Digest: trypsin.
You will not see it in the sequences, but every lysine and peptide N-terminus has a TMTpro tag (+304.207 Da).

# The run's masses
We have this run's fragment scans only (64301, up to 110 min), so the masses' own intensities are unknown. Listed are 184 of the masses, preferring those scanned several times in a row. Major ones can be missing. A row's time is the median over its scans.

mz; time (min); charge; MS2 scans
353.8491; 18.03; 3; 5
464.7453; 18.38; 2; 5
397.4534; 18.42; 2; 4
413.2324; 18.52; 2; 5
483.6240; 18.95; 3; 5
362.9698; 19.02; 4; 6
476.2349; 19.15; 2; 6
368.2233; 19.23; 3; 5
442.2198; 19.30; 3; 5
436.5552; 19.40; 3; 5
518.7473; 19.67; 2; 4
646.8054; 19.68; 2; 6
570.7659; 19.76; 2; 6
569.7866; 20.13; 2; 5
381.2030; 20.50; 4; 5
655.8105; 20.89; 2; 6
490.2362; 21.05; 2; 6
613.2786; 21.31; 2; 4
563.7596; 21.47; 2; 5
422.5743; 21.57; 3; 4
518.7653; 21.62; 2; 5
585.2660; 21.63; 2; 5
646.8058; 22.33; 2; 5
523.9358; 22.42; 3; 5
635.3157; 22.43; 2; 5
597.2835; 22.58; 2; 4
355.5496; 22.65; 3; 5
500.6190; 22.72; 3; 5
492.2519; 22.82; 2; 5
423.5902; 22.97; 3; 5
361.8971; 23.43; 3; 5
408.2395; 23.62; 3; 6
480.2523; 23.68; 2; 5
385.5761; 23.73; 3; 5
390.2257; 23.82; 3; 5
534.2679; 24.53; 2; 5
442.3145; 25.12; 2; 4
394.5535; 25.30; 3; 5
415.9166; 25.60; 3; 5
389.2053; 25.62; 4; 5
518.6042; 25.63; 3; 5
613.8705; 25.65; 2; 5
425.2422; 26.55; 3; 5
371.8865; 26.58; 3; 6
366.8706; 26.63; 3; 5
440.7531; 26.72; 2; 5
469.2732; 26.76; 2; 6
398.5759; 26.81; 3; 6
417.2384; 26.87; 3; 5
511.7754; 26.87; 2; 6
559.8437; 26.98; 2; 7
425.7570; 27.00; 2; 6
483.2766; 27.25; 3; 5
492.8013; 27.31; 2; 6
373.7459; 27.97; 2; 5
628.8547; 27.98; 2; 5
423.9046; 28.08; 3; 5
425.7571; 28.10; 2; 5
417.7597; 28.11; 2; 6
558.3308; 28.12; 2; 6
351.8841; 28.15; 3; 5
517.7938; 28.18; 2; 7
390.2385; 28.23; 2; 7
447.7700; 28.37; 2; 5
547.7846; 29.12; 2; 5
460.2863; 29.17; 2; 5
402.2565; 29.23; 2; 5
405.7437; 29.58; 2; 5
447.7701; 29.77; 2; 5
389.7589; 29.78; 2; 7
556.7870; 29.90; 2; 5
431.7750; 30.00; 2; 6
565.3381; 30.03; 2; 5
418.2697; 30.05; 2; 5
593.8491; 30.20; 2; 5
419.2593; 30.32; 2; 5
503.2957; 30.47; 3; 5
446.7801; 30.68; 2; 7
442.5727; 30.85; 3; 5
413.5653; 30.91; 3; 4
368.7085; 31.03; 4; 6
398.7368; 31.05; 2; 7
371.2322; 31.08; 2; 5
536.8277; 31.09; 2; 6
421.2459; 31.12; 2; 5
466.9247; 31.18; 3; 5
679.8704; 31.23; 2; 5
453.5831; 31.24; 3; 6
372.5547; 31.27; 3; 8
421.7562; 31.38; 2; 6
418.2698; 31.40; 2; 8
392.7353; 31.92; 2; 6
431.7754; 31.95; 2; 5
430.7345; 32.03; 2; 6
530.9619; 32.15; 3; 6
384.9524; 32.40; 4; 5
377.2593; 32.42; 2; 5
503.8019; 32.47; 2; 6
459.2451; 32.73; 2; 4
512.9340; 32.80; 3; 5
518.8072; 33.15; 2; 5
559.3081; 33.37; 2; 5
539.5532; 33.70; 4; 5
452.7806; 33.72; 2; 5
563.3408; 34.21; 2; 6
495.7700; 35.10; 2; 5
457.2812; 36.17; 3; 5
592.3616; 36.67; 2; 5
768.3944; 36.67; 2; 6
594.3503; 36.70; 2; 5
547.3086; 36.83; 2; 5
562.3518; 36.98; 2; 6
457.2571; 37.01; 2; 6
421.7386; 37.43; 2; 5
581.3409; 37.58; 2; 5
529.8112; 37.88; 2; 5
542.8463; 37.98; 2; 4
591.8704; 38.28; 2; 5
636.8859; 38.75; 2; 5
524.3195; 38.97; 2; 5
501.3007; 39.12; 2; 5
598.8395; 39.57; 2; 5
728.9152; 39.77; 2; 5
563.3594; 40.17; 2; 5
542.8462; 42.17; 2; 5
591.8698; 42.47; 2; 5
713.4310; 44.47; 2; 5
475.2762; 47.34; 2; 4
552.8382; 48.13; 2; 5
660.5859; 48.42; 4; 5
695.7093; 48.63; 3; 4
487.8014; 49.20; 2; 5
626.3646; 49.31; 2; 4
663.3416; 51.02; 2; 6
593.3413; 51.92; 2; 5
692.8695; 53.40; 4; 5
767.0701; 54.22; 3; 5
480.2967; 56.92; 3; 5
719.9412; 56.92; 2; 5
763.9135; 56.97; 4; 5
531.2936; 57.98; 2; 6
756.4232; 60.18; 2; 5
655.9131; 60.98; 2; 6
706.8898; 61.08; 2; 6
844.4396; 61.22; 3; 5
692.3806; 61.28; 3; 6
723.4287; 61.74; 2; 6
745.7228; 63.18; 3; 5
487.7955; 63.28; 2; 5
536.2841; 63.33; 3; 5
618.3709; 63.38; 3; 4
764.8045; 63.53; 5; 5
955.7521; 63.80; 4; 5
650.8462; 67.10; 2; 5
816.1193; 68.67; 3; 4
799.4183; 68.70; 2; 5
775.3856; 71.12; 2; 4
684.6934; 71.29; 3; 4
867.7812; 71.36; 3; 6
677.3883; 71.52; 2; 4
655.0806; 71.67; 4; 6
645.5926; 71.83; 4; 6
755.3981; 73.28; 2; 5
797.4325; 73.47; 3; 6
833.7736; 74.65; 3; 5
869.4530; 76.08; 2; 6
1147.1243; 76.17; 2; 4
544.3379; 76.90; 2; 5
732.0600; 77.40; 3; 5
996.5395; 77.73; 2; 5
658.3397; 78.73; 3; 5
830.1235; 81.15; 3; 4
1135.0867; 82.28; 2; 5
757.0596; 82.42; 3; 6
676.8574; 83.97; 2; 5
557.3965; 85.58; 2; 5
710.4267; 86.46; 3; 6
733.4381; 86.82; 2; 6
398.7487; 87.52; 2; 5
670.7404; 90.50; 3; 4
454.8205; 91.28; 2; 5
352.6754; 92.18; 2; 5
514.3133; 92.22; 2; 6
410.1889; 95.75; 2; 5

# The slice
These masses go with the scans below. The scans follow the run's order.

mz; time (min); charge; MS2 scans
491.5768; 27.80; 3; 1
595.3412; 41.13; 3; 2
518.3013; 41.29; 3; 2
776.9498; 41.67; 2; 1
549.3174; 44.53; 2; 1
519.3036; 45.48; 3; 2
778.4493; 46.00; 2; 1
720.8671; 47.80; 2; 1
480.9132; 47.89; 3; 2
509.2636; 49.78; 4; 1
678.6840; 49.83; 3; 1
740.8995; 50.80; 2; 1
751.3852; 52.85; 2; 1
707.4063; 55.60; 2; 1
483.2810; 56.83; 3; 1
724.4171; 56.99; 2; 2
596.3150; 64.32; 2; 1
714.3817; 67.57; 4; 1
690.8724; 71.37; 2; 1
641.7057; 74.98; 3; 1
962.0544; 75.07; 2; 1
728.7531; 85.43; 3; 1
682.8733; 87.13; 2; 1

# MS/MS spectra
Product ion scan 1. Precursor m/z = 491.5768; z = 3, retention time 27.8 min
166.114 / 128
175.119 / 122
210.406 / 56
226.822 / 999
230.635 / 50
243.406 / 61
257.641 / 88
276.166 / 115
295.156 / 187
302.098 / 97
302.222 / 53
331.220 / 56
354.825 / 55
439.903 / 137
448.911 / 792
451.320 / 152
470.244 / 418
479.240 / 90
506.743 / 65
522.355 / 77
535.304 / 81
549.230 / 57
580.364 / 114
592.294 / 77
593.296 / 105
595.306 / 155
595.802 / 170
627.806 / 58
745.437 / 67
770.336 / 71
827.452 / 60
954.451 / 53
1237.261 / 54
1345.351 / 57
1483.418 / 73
Leading candidate: M(ox)GIM(ox)DEERR
Estimated probability: 90%
Fragment ions:
y(1) +R	175.119
y(2) +R	331.220
y(2)^2	166.114
y(3)^2 +E	230.635
y(4)^2 +E	295.156
p-CH4SO^3	470.244

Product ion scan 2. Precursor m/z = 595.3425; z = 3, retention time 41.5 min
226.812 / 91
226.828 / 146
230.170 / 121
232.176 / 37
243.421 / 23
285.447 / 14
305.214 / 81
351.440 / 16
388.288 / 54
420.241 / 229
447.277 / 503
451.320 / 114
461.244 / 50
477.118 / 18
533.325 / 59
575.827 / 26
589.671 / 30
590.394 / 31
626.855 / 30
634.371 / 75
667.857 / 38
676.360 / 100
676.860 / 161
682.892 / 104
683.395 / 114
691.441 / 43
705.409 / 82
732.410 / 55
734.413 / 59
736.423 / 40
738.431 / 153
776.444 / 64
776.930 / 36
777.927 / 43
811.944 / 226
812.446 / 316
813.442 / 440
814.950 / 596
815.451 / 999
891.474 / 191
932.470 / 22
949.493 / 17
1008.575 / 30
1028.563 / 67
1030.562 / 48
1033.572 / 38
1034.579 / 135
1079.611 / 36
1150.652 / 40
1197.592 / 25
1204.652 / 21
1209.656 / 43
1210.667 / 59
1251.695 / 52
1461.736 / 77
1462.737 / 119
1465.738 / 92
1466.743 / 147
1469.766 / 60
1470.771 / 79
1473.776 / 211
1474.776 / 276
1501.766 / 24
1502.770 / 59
Leading candidate: DLTAADGQTRK
Estimated probability: 99%
Fragment ions:
y(1) +K	451.320
y(5)^2	447.277
y(6) +D	1008.575
y(7) +A	1079.611
y(8) +A	1150.652
y(8)^2	575.827
y(9) +T	1251.695
y(10)^2 +L	682.892
b(1) +D	420.241
b(2) +L	533.325
b(3) +T	634.371
b(4) +A	705.409
b(5) +A	776.444
b(6) +D	891.474
y(2)-NH3	590.394
y(3)-NH3	691.441
p-NH3^3	589.671
tag ion	305.214
y(10)^2 isotope	683.395

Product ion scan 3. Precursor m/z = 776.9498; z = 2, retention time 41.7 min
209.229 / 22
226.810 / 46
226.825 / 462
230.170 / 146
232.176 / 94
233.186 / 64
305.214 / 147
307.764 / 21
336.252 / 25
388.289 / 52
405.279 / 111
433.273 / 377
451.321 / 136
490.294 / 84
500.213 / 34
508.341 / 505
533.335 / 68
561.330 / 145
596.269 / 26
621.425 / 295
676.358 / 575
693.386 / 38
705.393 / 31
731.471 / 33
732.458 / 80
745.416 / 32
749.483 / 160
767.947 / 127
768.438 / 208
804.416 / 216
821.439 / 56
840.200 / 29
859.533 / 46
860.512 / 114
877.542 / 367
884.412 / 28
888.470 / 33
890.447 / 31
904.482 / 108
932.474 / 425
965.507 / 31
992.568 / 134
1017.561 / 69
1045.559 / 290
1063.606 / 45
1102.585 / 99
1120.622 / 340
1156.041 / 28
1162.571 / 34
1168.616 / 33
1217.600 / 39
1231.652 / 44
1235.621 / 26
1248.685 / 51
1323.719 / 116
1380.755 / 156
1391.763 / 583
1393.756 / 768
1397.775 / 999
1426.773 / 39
Leading candidate: QGADQQLGK
Estimated probability: 99%
Fragment ions:
y(1) +K	451.321
y(2) +G	508.341
y(3) +L	621.425
y(4) +Q	749.483
y(5) +Q	877.542
y(6) +D	992.568
y(7) +A	1063.606
y(8) +G	1120.622
b(1) +Q	433.273
b(2) +G	490.294
b(3) +A	561.330
b(4) +D	676.358
b(5) +Q	804.416
b(6) +Q	932.474
b(7) +L	1045.559
b(8) +G	1102.585
y(4)-H2O	731.471
y(4)-NH3	732.458
y(5)-NH3	860.512
a(1)	405.279
a(3)	533.335
a(6)	904.482
a(7)	1017.561
p-H2O^2	767.947
p-NH3^2	768.438
tag ion	305.214

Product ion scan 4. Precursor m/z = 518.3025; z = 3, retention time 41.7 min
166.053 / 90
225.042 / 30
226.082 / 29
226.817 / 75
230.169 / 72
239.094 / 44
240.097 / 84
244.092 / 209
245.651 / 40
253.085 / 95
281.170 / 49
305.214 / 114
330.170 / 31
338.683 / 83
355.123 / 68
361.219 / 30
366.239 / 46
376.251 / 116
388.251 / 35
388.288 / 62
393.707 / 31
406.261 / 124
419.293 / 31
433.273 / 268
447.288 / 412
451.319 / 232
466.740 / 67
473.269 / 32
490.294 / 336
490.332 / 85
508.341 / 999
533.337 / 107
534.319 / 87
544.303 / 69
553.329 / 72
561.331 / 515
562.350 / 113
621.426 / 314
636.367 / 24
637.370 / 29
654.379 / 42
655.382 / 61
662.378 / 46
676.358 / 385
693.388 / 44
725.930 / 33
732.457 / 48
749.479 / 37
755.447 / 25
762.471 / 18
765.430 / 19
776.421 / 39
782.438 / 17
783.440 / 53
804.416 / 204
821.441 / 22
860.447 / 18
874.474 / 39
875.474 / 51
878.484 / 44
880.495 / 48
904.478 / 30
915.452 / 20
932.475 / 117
The same neutral mass as scan 3, at another charge and at about the same time. Recurring here: scan 3's b(3), b(4), b(5), b(6), y(1), y(2), y(3) and y(4).
Leading candidate: QGADQQLGK
Estimated probability: 99%
Fragment ions:
y(1) +K	451.319
y(2) +G	508.341
y(3) +L	621.426
y(4) +Q	749.479
b(1) +Q	433.273
b(2) +G	490.294
b(3) +A	561.331
b(4) +D	676.358
b(5) +Q	804.416
b(6) +Q	932.475
y(2)-H2O	490.332
y(4)-NH3	732.457
b(2)-NH3	473.269
b(3)-NH3	544.303
b(6)-NH3	915.452
a(3)	533.337
a(5)	776.421
a(6)	904.478
int. DQ	244.092
tag ion	305.214

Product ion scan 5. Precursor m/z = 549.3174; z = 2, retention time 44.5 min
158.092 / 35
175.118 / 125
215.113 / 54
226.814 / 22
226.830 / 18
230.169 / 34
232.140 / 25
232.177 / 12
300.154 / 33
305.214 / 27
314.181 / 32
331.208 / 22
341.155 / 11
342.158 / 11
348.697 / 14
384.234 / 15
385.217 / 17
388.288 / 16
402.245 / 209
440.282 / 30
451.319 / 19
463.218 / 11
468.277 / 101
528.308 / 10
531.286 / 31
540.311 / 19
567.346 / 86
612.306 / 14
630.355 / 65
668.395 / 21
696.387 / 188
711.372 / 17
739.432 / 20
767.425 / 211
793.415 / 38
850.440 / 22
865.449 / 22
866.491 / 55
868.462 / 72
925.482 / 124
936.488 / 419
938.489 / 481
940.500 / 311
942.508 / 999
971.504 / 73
Leading candidate: YVEAVGR
Estimated probability: 99%
Fragment ions:
y(1) +R	175.118
y(2) +G	232.140
y(3) +V	331.208
y(4) +A	402.245
y(5) +E	531.286
y(6) +V	630.355
b(1) +Y	468.277
b(2) +V	567.346
b(3) +E	696.387
b(4) +A	767.425
b(5) +V	866.491
y(1)-NH3	158.092
y(2)-NH3	215.113
y(3)-NH3	314.181
y(4)-H2O	384.234
y(4)-NH3	385.217
a(1)	440.282
a(3)	668.395
a(4)	739.432
p-H2O^2	540.311
int. VEA	300.154
tag ion	305.214

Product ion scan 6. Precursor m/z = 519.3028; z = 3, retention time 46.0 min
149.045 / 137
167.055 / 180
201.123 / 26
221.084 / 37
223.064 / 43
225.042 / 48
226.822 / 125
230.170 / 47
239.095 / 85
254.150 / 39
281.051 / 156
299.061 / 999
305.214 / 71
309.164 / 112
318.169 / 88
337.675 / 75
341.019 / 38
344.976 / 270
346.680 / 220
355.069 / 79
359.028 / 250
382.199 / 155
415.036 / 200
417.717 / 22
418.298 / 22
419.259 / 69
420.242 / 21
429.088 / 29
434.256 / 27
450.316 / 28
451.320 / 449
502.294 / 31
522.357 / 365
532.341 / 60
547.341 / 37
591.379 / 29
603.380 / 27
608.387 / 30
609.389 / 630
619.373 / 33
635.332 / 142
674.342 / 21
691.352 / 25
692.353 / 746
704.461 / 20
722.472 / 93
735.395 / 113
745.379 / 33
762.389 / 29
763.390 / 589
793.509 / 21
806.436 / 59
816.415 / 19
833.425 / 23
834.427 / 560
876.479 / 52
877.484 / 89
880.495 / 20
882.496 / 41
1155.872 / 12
Leading candidate: GGTDGAALSAK
Estimated probability: 99%
Fragment ions:
y(1) +K	451.320
y(2) +A	522.357
y(3) +S	609.389
y(4) +L	722.472
y(5) +A	793.509
b(2) +GG	419.259
b(4) +TD	635.332
b(5) +G	692.353
b(6) +A	763.390
b(7) +A	834.427
y(3)-H2O	591.379
y(4)-H2O	704.461
b(3)-H2O	502.294
b(5)-H2O	674.342
b(6)-H2O	745.379
b(7)-H2O	816.415
a(6)	735.395
a(7)	806.436
int. LS	201.123
tag ion	305.214

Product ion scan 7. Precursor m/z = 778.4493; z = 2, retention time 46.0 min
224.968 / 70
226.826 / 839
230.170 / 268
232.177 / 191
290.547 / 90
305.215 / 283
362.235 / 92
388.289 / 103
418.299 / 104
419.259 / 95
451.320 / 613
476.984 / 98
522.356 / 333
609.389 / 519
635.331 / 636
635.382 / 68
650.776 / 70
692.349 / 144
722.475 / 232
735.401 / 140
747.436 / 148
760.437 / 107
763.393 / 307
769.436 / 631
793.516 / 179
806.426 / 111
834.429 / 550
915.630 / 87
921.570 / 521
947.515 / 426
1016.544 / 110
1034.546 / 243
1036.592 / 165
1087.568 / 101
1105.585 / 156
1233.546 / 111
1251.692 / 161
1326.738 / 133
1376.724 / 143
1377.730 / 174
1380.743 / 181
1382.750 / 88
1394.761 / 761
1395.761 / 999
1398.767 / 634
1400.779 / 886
The same neutral mass as scan 6, at another charge and at about the same time. Shared peaks include scan 6's b(5), b(6), b(7), y(1), y(2), y(3), y(4) and y(5).
Leading candidate: GGTDGAALSAK
Estimated probability: 99%
Fragment ions:
y(1) +K	451.320
y(2) +A	522.356
y(3) +S	609.389
y(4) +L	722.475
y(5) +A	793.516
y(7) +GA	921.570
y(8) +D	1036.592
b(1) +G	362.235
b(2) +G	419.259
b(4) +TD	635.331
b(5) +G	692.349
b(6) +A	763.393
b(7) +A	834.429
b(8) +L	947.515
b(9) +S	1034.546
b(10) +A	1105.585
b(9)-H2O	1016.544
b(10)-H2O	1087.568
a(6)	735.401
p-H2O^2	769.436
tag ion	305.215

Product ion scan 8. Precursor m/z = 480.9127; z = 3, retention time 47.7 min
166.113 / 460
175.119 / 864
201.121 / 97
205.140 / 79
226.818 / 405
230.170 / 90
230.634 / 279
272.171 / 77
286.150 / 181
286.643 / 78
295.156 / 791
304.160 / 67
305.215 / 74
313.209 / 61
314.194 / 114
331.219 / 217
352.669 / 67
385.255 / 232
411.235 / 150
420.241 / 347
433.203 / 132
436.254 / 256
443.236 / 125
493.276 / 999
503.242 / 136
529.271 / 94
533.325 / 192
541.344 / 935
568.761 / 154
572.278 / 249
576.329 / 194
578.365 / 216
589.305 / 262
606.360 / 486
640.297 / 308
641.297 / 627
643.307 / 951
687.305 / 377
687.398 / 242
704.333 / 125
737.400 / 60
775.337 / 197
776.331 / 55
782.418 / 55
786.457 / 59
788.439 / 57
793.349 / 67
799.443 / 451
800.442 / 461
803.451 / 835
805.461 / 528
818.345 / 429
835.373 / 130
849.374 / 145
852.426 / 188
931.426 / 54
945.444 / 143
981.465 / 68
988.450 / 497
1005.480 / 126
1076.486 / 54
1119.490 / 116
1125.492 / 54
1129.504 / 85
Relative to scan 1, the neutral mass is about 31.99 Da lighter. Shared peaks include that scan's y(1), y(2), y(2)^2, y(3)^2 and y(4)^2.
Leading candidate: MGIMDEERR
Estimated probability: 99%
Fragment ions:
y(1) +R	175.119
y(2) +R	331.219
y(2)^2	166.113
y(3)^2 +E	230.634
y(4) +E	589.305
y(4)^2	295.156
y(5) +D	704.333
y(5)^2	352.669
y(6) +M	835.373
y(8) +GI	1005.480
y(8)^2	503.242
b(1) +M	436.254
b(2) +G	493.276
b(3) +I	606.360
b(4) +M	737.400
b(5) +D	852.426
b(6) +E	981.465
y(2)-H2O	313.209
y(2)-NH3	314.194
y(3)-NH3	443.236
y(4)-NH3	572.278
y(4)-H2O^2	286.150
y(4)-NH3^2	286.643
y(5)-NH3	687.305
y(6)-NH3	818.345
y(7)-NH3	931.426
y(8)-NH3	988.450
a(3)	578.365
tag ion	305.215

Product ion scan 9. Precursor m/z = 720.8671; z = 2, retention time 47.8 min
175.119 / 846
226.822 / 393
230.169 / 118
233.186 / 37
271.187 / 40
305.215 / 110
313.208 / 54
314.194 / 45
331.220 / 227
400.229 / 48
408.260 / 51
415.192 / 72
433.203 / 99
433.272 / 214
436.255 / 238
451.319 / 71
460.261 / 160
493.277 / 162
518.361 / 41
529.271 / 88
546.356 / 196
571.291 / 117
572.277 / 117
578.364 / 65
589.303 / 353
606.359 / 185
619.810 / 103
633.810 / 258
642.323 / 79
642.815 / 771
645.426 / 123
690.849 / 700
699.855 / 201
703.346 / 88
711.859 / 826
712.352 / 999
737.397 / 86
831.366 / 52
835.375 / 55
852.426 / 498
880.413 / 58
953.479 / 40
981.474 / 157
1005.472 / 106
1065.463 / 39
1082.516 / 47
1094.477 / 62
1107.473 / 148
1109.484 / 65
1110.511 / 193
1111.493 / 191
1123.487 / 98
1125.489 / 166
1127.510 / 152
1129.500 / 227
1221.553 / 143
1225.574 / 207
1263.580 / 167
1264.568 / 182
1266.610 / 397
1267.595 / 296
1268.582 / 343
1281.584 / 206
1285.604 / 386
The same neutral mass as scan 8, at another charge and at about the same time. Recurring here: scan 8's b(4), b(5), b(6), y(1), y(2), y(4), y(6) and y(8).
Leading candidate: MGIMDEERR
Estimated probability: 99%
Fragment ions:
y(1) +R	175.119
y(2) +R	331.220
y(3) +E	460.261
y(4) +E	589.303
y(6) +MD	835.375
y(8) +GI	1005.472
b(1) +M	436.255
b(2) +G	493.277
b(3) +I	606.359
b(4) +M	737.397
b(5) +D	852.426
b(6) +E	981.474
b(7) +E	1110.511
b(8) +R	1266.610
b(8)^2	633.810
y(2)-H2O	313.208
y(2)-NH3	314.194
y(4)-H2O	571.291
y(4)-NH3	572.277
a(1)	408.260
a(3)	578.364
a(6)	953.479
a(7)	1082.516
p-H2O^2	711.859
p-NH3^2	712.352
int. EER	415.192
tag ion	305.215

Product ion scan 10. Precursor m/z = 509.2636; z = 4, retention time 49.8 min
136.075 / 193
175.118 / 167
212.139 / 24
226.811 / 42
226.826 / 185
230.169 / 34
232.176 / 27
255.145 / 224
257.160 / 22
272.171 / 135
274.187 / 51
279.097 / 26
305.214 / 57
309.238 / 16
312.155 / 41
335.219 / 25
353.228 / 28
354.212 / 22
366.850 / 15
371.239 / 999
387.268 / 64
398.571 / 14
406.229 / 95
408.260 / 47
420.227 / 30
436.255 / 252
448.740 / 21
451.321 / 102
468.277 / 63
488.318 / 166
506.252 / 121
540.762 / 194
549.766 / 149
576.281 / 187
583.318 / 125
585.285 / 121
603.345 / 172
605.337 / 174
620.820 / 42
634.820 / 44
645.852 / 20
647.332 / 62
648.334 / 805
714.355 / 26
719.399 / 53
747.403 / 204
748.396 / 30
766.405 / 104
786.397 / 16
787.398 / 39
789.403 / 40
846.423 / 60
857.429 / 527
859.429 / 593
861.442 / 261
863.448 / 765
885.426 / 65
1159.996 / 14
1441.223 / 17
Leading candidate: YHPHGDSAVYDTIVR
Estimated probability: 99%
Fragment ions:
y(1) +R	175.118
y(2) +V	274.187
y(3) +I	387.268
y(4) +T	488.318
y(5) +D	603.345
y(6) +Y	766.405
b(1) +Y	468.277
b(2) +H	605.337
b(4)^2 +PH	420.227
b(5)^2 +G	448.740
b(6)^2 +D	506.252
b(7)^2 +S	549.766
b(7)^3	366.850
b(8)^2 +A	585.285
b(9)^2 +V	634.820
y(2)-NH3	257.160
y(6)-H2O	748.396
b(7)-H2O^2	540.762
b(8)-H2O^2	576.281
Imm-Y	136.075
tag ion	305.214

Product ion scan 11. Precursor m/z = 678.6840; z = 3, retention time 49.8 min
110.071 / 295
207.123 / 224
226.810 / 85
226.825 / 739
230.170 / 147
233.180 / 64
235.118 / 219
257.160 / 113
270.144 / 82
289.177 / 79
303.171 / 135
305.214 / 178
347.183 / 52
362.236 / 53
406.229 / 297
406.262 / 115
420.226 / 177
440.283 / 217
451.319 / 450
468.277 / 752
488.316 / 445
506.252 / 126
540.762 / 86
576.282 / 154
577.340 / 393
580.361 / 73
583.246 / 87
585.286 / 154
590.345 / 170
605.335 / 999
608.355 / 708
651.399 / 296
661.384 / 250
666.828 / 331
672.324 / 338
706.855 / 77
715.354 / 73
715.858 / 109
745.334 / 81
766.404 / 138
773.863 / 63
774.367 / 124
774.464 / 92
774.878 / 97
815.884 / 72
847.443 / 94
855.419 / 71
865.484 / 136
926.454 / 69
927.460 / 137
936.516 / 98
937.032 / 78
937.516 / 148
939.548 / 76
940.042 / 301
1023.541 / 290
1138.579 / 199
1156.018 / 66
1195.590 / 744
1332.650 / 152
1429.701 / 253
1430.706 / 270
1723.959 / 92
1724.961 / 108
Same neutral mass as scan 10, in a different charge state and at about the same time. Recurring here: scan 10's b(1), b(2), b(4)^2, b(6)^2, b(8)^2, y(4) and y(6).
Leading candidate: YHPHGDSAVYDTIVR
Estimated probability: 99%
Fragment ions:
y(4)	488.316
y(6) +YD	766.404
y(7) +V	865.484
y(8) +A	936.516
y(9) +S	1023.541
y(10) +D	1138.579
y(11) +G	1195.590
y(12) +H	1332.650
y(12)^2	666.828
y(13) +P	1429.701
y(13)^2	715.354
b(1) +Y	468.277
b(2) +H	605.335
b(2)^2	303.171
b(4)^2 +PH	420.226
b(6)^2 +GD	506.252
b(8)^2 +SA	585.286
b(11)^2 +VYD	773.863
y(2)-NH3	257.160
y(14)-H2O^2	774.878
b(7)-H2O^2	540.762
b(8)-H2O^2	576.282
a(1)	440.283
a(2)	577.340
int. HP-CO	207.123
int. HP	235.118
Imm-H	110.071
tag ion	305.214
y(13)^2 isotope	715.858
y(13) isotope	1430.706

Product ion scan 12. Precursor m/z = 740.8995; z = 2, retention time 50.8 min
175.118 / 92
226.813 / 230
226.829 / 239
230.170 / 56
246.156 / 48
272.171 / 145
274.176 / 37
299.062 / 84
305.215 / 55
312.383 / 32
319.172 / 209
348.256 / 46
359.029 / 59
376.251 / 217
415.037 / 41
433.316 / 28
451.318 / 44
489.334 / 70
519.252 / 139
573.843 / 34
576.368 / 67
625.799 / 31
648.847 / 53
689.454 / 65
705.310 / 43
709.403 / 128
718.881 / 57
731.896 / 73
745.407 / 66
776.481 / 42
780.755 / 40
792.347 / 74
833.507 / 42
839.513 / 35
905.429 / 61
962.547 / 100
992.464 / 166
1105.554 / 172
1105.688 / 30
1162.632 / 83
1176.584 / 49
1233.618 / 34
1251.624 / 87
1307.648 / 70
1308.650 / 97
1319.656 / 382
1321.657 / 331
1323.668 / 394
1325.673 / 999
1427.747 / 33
Leading candidate: AISLSGEAQ(deam)SGR
Estimated probability: 98%
Fragment ions:
y(1) +R	175.118
y(3) +SG	319.172
y(5) +AQ(deam)	519.252
y(7) +GE	705.310
y(8) +S	792.347
y(9) +L	905.429
y(10) +S	992.464
y(11) +I	1105.554
b(1) +A	376.251
b(2) +I	489.334
b(3) +S	576.368
b(4) +L	689.454
b(5) +S	776.481
b(6) +G	833.507
b(7) +E	962.547
b(9) +AQ(deam)	1162.632
a(1)	348.256
p-H2O^2	731.896
tag ion	305.215

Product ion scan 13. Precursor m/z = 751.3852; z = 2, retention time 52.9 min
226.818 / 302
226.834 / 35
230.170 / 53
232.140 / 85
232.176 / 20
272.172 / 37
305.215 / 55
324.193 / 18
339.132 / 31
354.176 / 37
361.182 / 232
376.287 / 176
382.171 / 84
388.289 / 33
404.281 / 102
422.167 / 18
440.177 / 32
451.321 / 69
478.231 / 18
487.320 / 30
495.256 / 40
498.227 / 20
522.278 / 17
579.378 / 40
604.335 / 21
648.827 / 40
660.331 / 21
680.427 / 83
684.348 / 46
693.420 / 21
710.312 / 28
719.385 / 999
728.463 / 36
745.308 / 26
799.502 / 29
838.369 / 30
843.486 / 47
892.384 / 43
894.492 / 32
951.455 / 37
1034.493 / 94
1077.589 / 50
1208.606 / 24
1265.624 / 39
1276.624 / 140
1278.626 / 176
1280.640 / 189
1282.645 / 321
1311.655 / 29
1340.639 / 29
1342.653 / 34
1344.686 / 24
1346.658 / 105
Leading candidate: VM(ox)LQAYDEGR
Estimated probability: 99%
Fragment ions:
y(2) +GR	232.140
y(3) +E	361.182
y(6) +AYD	710.312
y(7) +Q	838.369
y(8) +L	951.455
b(1) +V	404.281
y(9)-CH4SO	1034.493
b(2)-CH4SO	487.320
b(4)-CH4SO	728.463
b(5)-CH4SO	799.502
b(7)-CH4SO	1077.589
a(1)	376.287
p-CH4SO^2	719.385
tag ion	305.215

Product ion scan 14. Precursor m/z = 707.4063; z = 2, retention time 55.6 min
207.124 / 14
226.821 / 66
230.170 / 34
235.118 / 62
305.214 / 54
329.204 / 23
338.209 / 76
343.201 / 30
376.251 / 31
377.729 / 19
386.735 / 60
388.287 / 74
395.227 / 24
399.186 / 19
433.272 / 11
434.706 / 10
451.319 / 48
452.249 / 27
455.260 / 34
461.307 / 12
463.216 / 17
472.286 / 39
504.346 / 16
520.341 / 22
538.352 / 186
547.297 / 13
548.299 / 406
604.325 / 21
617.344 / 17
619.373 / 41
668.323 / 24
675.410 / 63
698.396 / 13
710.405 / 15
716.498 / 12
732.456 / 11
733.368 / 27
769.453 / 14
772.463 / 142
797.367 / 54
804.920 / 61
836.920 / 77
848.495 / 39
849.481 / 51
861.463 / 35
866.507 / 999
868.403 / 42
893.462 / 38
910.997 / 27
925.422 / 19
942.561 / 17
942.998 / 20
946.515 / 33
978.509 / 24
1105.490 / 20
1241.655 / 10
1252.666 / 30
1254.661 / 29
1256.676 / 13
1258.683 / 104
Leading candidate: AGDPPSIPLSR
Estimated probability: 90%
Fragment ions:
y(4)	472.286
y(7) +PSI	769.453
y(8) +P	866.507
b(1) +A	376.251
b(2) +G	433.272
b(3) +D	548.299
y(4)-NH3	455.260
y(8)-H2O	848.495
y(8)-NH3	849.481
p-H2O^2	698.396
int. PPSI	395.227
tag ion	305.214
Probably mixed in: M(ox)TDEAGEDAKLVAVPHSK [z=4] - y(1) 451.319, y(2) 538.352, b(3) 668.323, y(3) 675.410, y(4) 772.463, b(4) 797.367, b(5) 868.403, b(6) 925.422, y(6) 942.561

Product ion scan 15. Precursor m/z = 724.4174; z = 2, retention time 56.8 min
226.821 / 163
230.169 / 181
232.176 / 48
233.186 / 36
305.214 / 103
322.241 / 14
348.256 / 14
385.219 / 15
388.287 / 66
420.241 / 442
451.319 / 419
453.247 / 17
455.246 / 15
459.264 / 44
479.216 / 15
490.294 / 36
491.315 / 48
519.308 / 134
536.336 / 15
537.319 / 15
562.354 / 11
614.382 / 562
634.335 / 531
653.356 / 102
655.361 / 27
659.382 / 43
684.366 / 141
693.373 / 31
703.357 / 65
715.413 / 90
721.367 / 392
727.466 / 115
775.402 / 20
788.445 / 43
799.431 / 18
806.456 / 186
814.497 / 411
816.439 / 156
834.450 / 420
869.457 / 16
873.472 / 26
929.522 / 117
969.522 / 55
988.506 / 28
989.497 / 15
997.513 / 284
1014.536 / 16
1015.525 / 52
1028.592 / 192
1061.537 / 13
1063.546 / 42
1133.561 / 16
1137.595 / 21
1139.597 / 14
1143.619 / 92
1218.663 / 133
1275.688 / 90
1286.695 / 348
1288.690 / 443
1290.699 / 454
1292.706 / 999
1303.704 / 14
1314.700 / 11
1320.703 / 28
Leading candidate: DVDSIYK
Estimated probability: 99%
Fragment ions:
y(1) +K	451.319
y(2) +Y	614.382
y(3) +I	727.466
y(4) +S	814.497
y(5) +D	929.522
y(6) +V	1028.592
b(1) +D	420.241
b(2) +V	519.308
b(3) +D	634.335
b(4) +S	721.367
b(5) +I	834.450
b(6) +Y	997.513
b(4)-H2O	703.357
b(5)-H2O	816.439
a(2)	491.315
a(4)	693.373
a(5)	806.456
a(6)	969.522
p-H2O^2	715.413
int. DSIY	479.216
tag ion	305.214

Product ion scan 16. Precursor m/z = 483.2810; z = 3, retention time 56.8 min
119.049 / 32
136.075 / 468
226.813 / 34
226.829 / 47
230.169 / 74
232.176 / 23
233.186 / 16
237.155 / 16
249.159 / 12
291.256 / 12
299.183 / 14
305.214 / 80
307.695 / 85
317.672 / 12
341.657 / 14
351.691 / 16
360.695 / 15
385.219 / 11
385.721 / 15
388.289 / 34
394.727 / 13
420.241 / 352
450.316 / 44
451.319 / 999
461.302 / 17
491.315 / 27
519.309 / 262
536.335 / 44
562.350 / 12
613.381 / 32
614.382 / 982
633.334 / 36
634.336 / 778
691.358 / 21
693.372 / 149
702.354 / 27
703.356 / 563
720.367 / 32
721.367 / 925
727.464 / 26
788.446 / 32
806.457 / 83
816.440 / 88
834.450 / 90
The same neutral mass as scan 15, in a different charge state and at about the same time. The peaks in common include that scan's b(1), b(2), b(3), b(4), b(5), y(1), y(2) and y(3).
Leading candidate: DVDSIYK
Estimated probability: 99%
Fragment ions:
y(1) +K	451.319
y(2) +Y	614.382
y(2)^2	307.695
y(3) +I	727.464
b(1) +D	420.241
b(2) +V	519.309
b(3) +D	634.336
b(4) +S	721.367
b(5) +I	834.450
y(2)-NH3^2	299.183
b(4)-H2O	703.356
b(5)-H2O	816.440
a(2)	491.315
a(4)	693.372
a(5)	806.457
Imm-Y	136.075
tag ion	305.214

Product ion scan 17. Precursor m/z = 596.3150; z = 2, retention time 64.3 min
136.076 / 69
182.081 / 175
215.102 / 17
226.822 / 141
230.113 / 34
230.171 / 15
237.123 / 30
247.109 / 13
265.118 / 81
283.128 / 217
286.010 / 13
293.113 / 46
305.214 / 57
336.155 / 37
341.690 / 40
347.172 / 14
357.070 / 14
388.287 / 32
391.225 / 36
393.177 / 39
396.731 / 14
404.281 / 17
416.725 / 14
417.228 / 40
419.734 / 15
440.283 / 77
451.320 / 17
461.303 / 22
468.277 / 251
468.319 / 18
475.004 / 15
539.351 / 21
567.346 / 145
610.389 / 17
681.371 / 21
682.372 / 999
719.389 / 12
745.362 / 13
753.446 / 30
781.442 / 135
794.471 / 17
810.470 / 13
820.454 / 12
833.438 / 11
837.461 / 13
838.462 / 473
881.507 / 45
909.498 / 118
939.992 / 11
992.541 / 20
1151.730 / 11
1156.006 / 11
Leading candidate: YVDVGATY
Estimated probability: 99%
Fragment ions:
y(1) +Y	182.081
y(2) +T	283.128
b(1) +Y	468.277
b(2) +V	567.346
b(3) +D	682.372
b(4) +V	781.442
b(5) +G	838.462
b(6) +A	909.498
y(2)-H2O	265.118
y(3)-H2O	336.155
y(4)-H2O	393.177
b(5)-H2O	820.454
b(7)-H2O	992.541
a(1)	440.283
a(2)	539.351
a(4)	753.446
a(5)	810.470
a(6)	881.507
int. VD	215.102
int. GAT	230.113
Imm-Y	136.076
tag ion	305.214

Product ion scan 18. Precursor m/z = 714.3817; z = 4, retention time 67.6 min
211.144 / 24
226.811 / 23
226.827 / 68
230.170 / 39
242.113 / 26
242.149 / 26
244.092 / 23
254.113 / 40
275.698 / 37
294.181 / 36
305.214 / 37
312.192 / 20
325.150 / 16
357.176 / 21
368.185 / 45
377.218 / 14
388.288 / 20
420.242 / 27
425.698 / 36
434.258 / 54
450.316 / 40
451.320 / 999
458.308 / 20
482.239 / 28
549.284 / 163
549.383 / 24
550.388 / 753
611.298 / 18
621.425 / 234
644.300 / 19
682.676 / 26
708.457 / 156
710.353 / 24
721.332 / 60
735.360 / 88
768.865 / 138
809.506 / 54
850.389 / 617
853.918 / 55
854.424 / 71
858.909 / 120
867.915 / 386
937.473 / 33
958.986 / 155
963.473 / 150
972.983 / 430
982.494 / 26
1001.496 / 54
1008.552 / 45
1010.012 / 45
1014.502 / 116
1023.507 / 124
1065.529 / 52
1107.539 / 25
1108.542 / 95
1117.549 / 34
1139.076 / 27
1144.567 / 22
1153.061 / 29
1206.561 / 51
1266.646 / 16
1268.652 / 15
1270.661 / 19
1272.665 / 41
Leading candidate: EDWDLQDSSRPTPLTTSAVK
Estimated probability: 99%
Fragment ions:
y(1) +K	451.320
y(2) +V	550.388
y(2)^2	275.698
y(3) +A	621.425
y(4) +S	708.457
y(5) +T	809.506
b(1) +E	434.258
b(2) +D	549.284
b(3) +W	735.360
b(4) +D	850.389
b(5) +L	963.473
b(7) +QD	1206.561
b(10)^2 +SSR	768.865
b(12)^2 +PT	867.915
b(14)^2 +PL	972.983
b(15)^2 +T	1023.507
b(17)^2 +TS	1117.549
b(18)^2 +A	1153.061
b(12)-H2O^2	858.909
b(15)-H2O^2	1014.502
b(17)-H2O^2	1108.542
int. PL	211.144
int. LQ	242.149
int. QD	244.092
int. TPL-H2O	294.181
int. TPL	312.192
int. DLQ	357.176
tag ion	305.214

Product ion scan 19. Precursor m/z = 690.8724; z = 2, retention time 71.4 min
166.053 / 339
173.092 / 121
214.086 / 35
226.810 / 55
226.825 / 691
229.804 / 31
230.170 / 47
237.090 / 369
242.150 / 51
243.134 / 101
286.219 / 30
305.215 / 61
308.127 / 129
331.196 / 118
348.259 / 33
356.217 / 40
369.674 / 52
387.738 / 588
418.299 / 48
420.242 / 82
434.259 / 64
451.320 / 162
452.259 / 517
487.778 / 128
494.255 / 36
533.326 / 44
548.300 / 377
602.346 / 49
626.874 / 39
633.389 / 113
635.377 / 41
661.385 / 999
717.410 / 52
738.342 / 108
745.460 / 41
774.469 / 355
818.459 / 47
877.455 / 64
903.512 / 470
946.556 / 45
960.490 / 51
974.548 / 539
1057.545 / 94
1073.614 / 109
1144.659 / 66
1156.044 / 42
Leading candidate: DQIIEAVAAM(ox)
Estimated probability: 99%
Fragment ions:
y(1) +M(ox)	166.053
y(2) +A	237.090
y(3) +A	308.127
b(1) +D	420.242
b(2) +Q	548.300
b(3) +I	661.385
b(4) +I	774.469
b(5) +E	903.512
b(6) +A	974.548
b(7) +V	1073.614
b(8) +A	1144.659
y(2)-CH4SO	173.092
a(3)	633.389
a(6)	946.556
int. QI	242.150
int. IE	243.134
int. IIE	356.217
tag ion	305.215

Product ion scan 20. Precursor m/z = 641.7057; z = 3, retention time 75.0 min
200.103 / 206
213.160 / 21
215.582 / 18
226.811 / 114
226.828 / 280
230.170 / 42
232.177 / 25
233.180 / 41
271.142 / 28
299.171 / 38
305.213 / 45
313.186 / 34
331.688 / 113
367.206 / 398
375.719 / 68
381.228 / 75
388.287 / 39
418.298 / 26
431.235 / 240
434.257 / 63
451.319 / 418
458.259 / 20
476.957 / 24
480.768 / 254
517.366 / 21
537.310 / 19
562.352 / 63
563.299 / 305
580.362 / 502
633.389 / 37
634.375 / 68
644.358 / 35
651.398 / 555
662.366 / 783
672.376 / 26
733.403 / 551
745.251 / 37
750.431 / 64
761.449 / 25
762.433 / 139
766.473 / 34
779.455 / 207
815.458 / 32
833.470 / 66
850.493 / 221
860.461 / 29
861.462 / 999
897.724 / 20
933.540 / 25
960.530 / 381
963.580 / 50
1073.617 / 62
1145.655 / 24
Leading candidate: EEVAQVLAQAEK
Estimated probability: 99%
Fragment ions:
y(1) +K	451.319
y(2) +E	580.362
y(3) +A	651.398
y(4) +Q	779.455
y(5) +A	850.493
y(6) +L	963.580
b(1) +E	434.257
b(2) +E	563.299
b(3) +V	662.366
b(4) +A	733.403
b(5) +Q	861.462
b(6) +V	960.530
b(7) +L	1073.617
y(2)-H2O	562.352
y(3)-H2O	633.389
y(4)-H2O	761.449
y(4)-NH3	762.433
y(4)-H2O^2	381.228
y(5)-NH3	833.470
b(3)-H2O	644.358
a(3)	634.375
int. AQ	200.103
int. VL	213.160
int. AQA	271.142
int. VAQ	299.171
int. LAQ	313.186
tag ion	305.213

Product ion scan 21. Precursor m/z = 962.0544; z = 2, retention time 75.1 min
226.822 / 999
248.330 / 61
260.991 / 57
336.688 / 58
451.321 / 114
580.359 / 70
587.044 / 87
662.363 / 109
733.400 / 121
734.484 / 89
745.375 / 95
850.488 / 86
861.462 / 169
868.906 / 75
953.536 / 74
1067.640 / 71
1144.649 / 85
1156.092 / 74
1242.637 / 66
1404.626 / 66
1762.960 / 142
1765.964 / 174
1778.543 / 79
Same neutral mass as scan 20, in a different charge state and at about the same time. The peaks in common include scan 20's b(3), b(4), b(5), y(1), y(2) and y(5).
Leading candidate: EEVAQVLAQAEK
Estimated probability: 99%
Fragment ions:
y(1) +K	451.321
y(2) +E	580.359
y(5) +AQA	850.488
b(3) +EEV	662.363
b(4) +A	733.400
b(5) +Q	861.462
b(8) +VLA	1144.649
p-NH3^2	953.536

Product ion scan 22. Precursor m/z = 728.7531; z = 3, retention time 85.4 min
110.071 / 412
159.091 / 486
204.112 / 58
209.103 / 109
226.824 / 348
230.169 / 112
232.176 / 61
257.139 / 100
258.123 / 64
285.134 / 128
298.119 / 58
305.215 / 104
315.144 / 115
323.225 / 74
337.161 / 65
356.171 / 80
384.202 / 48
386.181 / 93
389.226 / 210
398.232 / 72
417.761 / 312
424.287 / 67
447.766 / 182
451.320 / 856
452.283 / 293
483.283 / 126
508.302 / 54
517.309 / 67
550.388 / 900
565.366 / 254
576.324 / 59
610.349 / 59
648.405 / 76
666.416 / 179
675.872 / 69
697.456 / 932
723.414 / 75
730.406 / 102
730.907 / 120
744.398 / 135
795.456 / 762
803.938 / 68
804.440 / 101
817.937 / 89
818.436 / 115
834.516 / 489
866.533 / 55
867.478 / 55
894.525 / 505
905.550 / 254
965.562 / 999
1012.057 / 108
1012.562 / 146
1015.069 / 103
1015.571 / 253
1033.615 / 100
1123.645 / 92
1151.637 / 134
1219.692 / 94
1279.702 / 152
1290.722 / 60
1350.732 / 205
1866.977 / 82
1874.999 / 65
Leading candidate: FITEVAWQAHFVK
Estimated probability: 99%
Fragment ions:
y(1) +K	451.320
y(2) +V	550.388
y(3) +F	697.456
y(4) +H	834.516
y(4)^2	417.761
y(5) +A	905.550
y(6) +Q	1033.615
y(6)^2	517.309
y(7) +W	1219.692
y(7)^2	610.349
y(8) +A	1290.722
b(1) +F	452.283
b(2) +I	565.366
b(3) +T	666.416
b(4) +E	795.456
b(5) +V	894.525
b(6) +A	965.562
b(7) +W	1151.637
b(8) +Q	1279.702
b(9) +A	1350.732
b(10)^2 +H	744.398
b(11)^2 +F	817.937
b(12)^2 +V	867.478
b(3)-H2O	648.405
a(1)	424.287
a(5)	866.533
a(7)	1123.645
int. AH	209.103
int. HF-CO	257.139
int. AW	258.123
int. HF	285.134
int. WQ	315.144
int. QAH	337.161
int. AHF	356.171
int. HFV	384.202
int. AWQ	386.181
Imm-H	110.071
Imm-W	159.091
tag ion	305.215
b(11)^2 isotope	818.436

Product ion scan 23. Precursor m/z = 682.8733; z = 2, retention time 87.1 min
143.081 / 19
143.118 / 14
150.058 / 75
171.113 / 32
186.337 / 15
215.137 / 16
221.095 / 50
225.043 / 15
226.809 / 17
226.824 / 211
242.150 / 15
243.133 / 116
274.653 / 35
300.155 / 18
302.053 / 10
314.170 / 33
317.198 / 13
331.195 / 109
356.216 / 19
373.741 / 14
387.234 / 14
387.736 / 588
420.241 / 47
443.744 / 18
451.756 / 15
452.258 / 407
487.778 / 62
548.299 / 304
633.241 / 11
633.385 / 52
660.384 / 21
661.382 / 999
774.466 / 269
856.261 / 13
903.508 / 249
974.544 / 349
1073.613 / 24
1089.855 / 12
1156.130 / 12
Relative to scan 19, the neutral mass is about 16.00 Da lighter. Shared peaks include that scan's b(1), b(2), b(3), b(4), b(5), b(6) and b(7). Shifted by that mass: that scan's y(1) to 150.058, y(2) to 221.095.
Leading candidate: DQIIEAVAAM
Estimated probability: 99%
Fragment ions:
y(1) +M	150.058
y(2) +A	221.095
b(1) +D	420.241
b(2) +Q	548.299
b(3) +I	661.382
b(4) +I	774.466
b(5) +E	903.508
b(6) +A	974.544
b(7) +V	1073.613
a(3)	633.385
int. AA	143.081
int. AV-CO	143.118
int. AV	171.113
int. IE-CO	215.137
int. QI	242.150
int. IE	243.133
int. EAV	300.155
int. IEA	314.170
int. IIE	356.216

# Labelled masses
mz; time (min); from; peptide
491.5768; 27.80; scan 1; M(ox)GIM(ox)DEERR
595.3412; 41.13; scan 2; DLTAADGQTRK
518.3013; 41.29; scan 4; QGADQQLGK
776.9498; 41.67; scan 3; QGADQQLGK
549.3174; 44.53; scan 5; YVEAVGR
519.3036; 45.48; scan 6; GGTDGAALSAK
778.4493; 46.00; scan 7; GGTDGAALSAK
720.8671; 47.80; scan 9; MGIMDEERR
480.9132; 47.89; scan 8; MGIMDEERR
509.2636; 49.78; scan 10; YHPHGDSAVYDTIVR
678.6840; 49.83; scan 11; YHPHGDSAVYDTIVR
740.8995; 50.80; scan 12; AISLSGEAQ(deam)SGR
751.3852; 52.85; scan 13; VM(ox)LQAYDEGR
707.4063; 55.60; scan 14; AGDPPSIPLSR
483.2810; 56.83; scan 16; DVDSIYK
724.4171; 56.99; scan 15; DVDSIYK
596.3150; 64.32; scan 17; YVDVGATY
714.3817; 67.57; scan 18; EDWDLQDSSRPTPLTTSAVK
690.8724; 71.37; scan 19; DQIIEAVAAM(ox)
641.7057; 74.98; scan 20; EEVAQVLAQAEK
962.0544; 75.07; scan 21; EEVAQVLAQAEK
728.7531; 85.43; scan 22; FITEVAWQAHFVK
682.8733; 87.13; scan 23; DQIIEAVAAM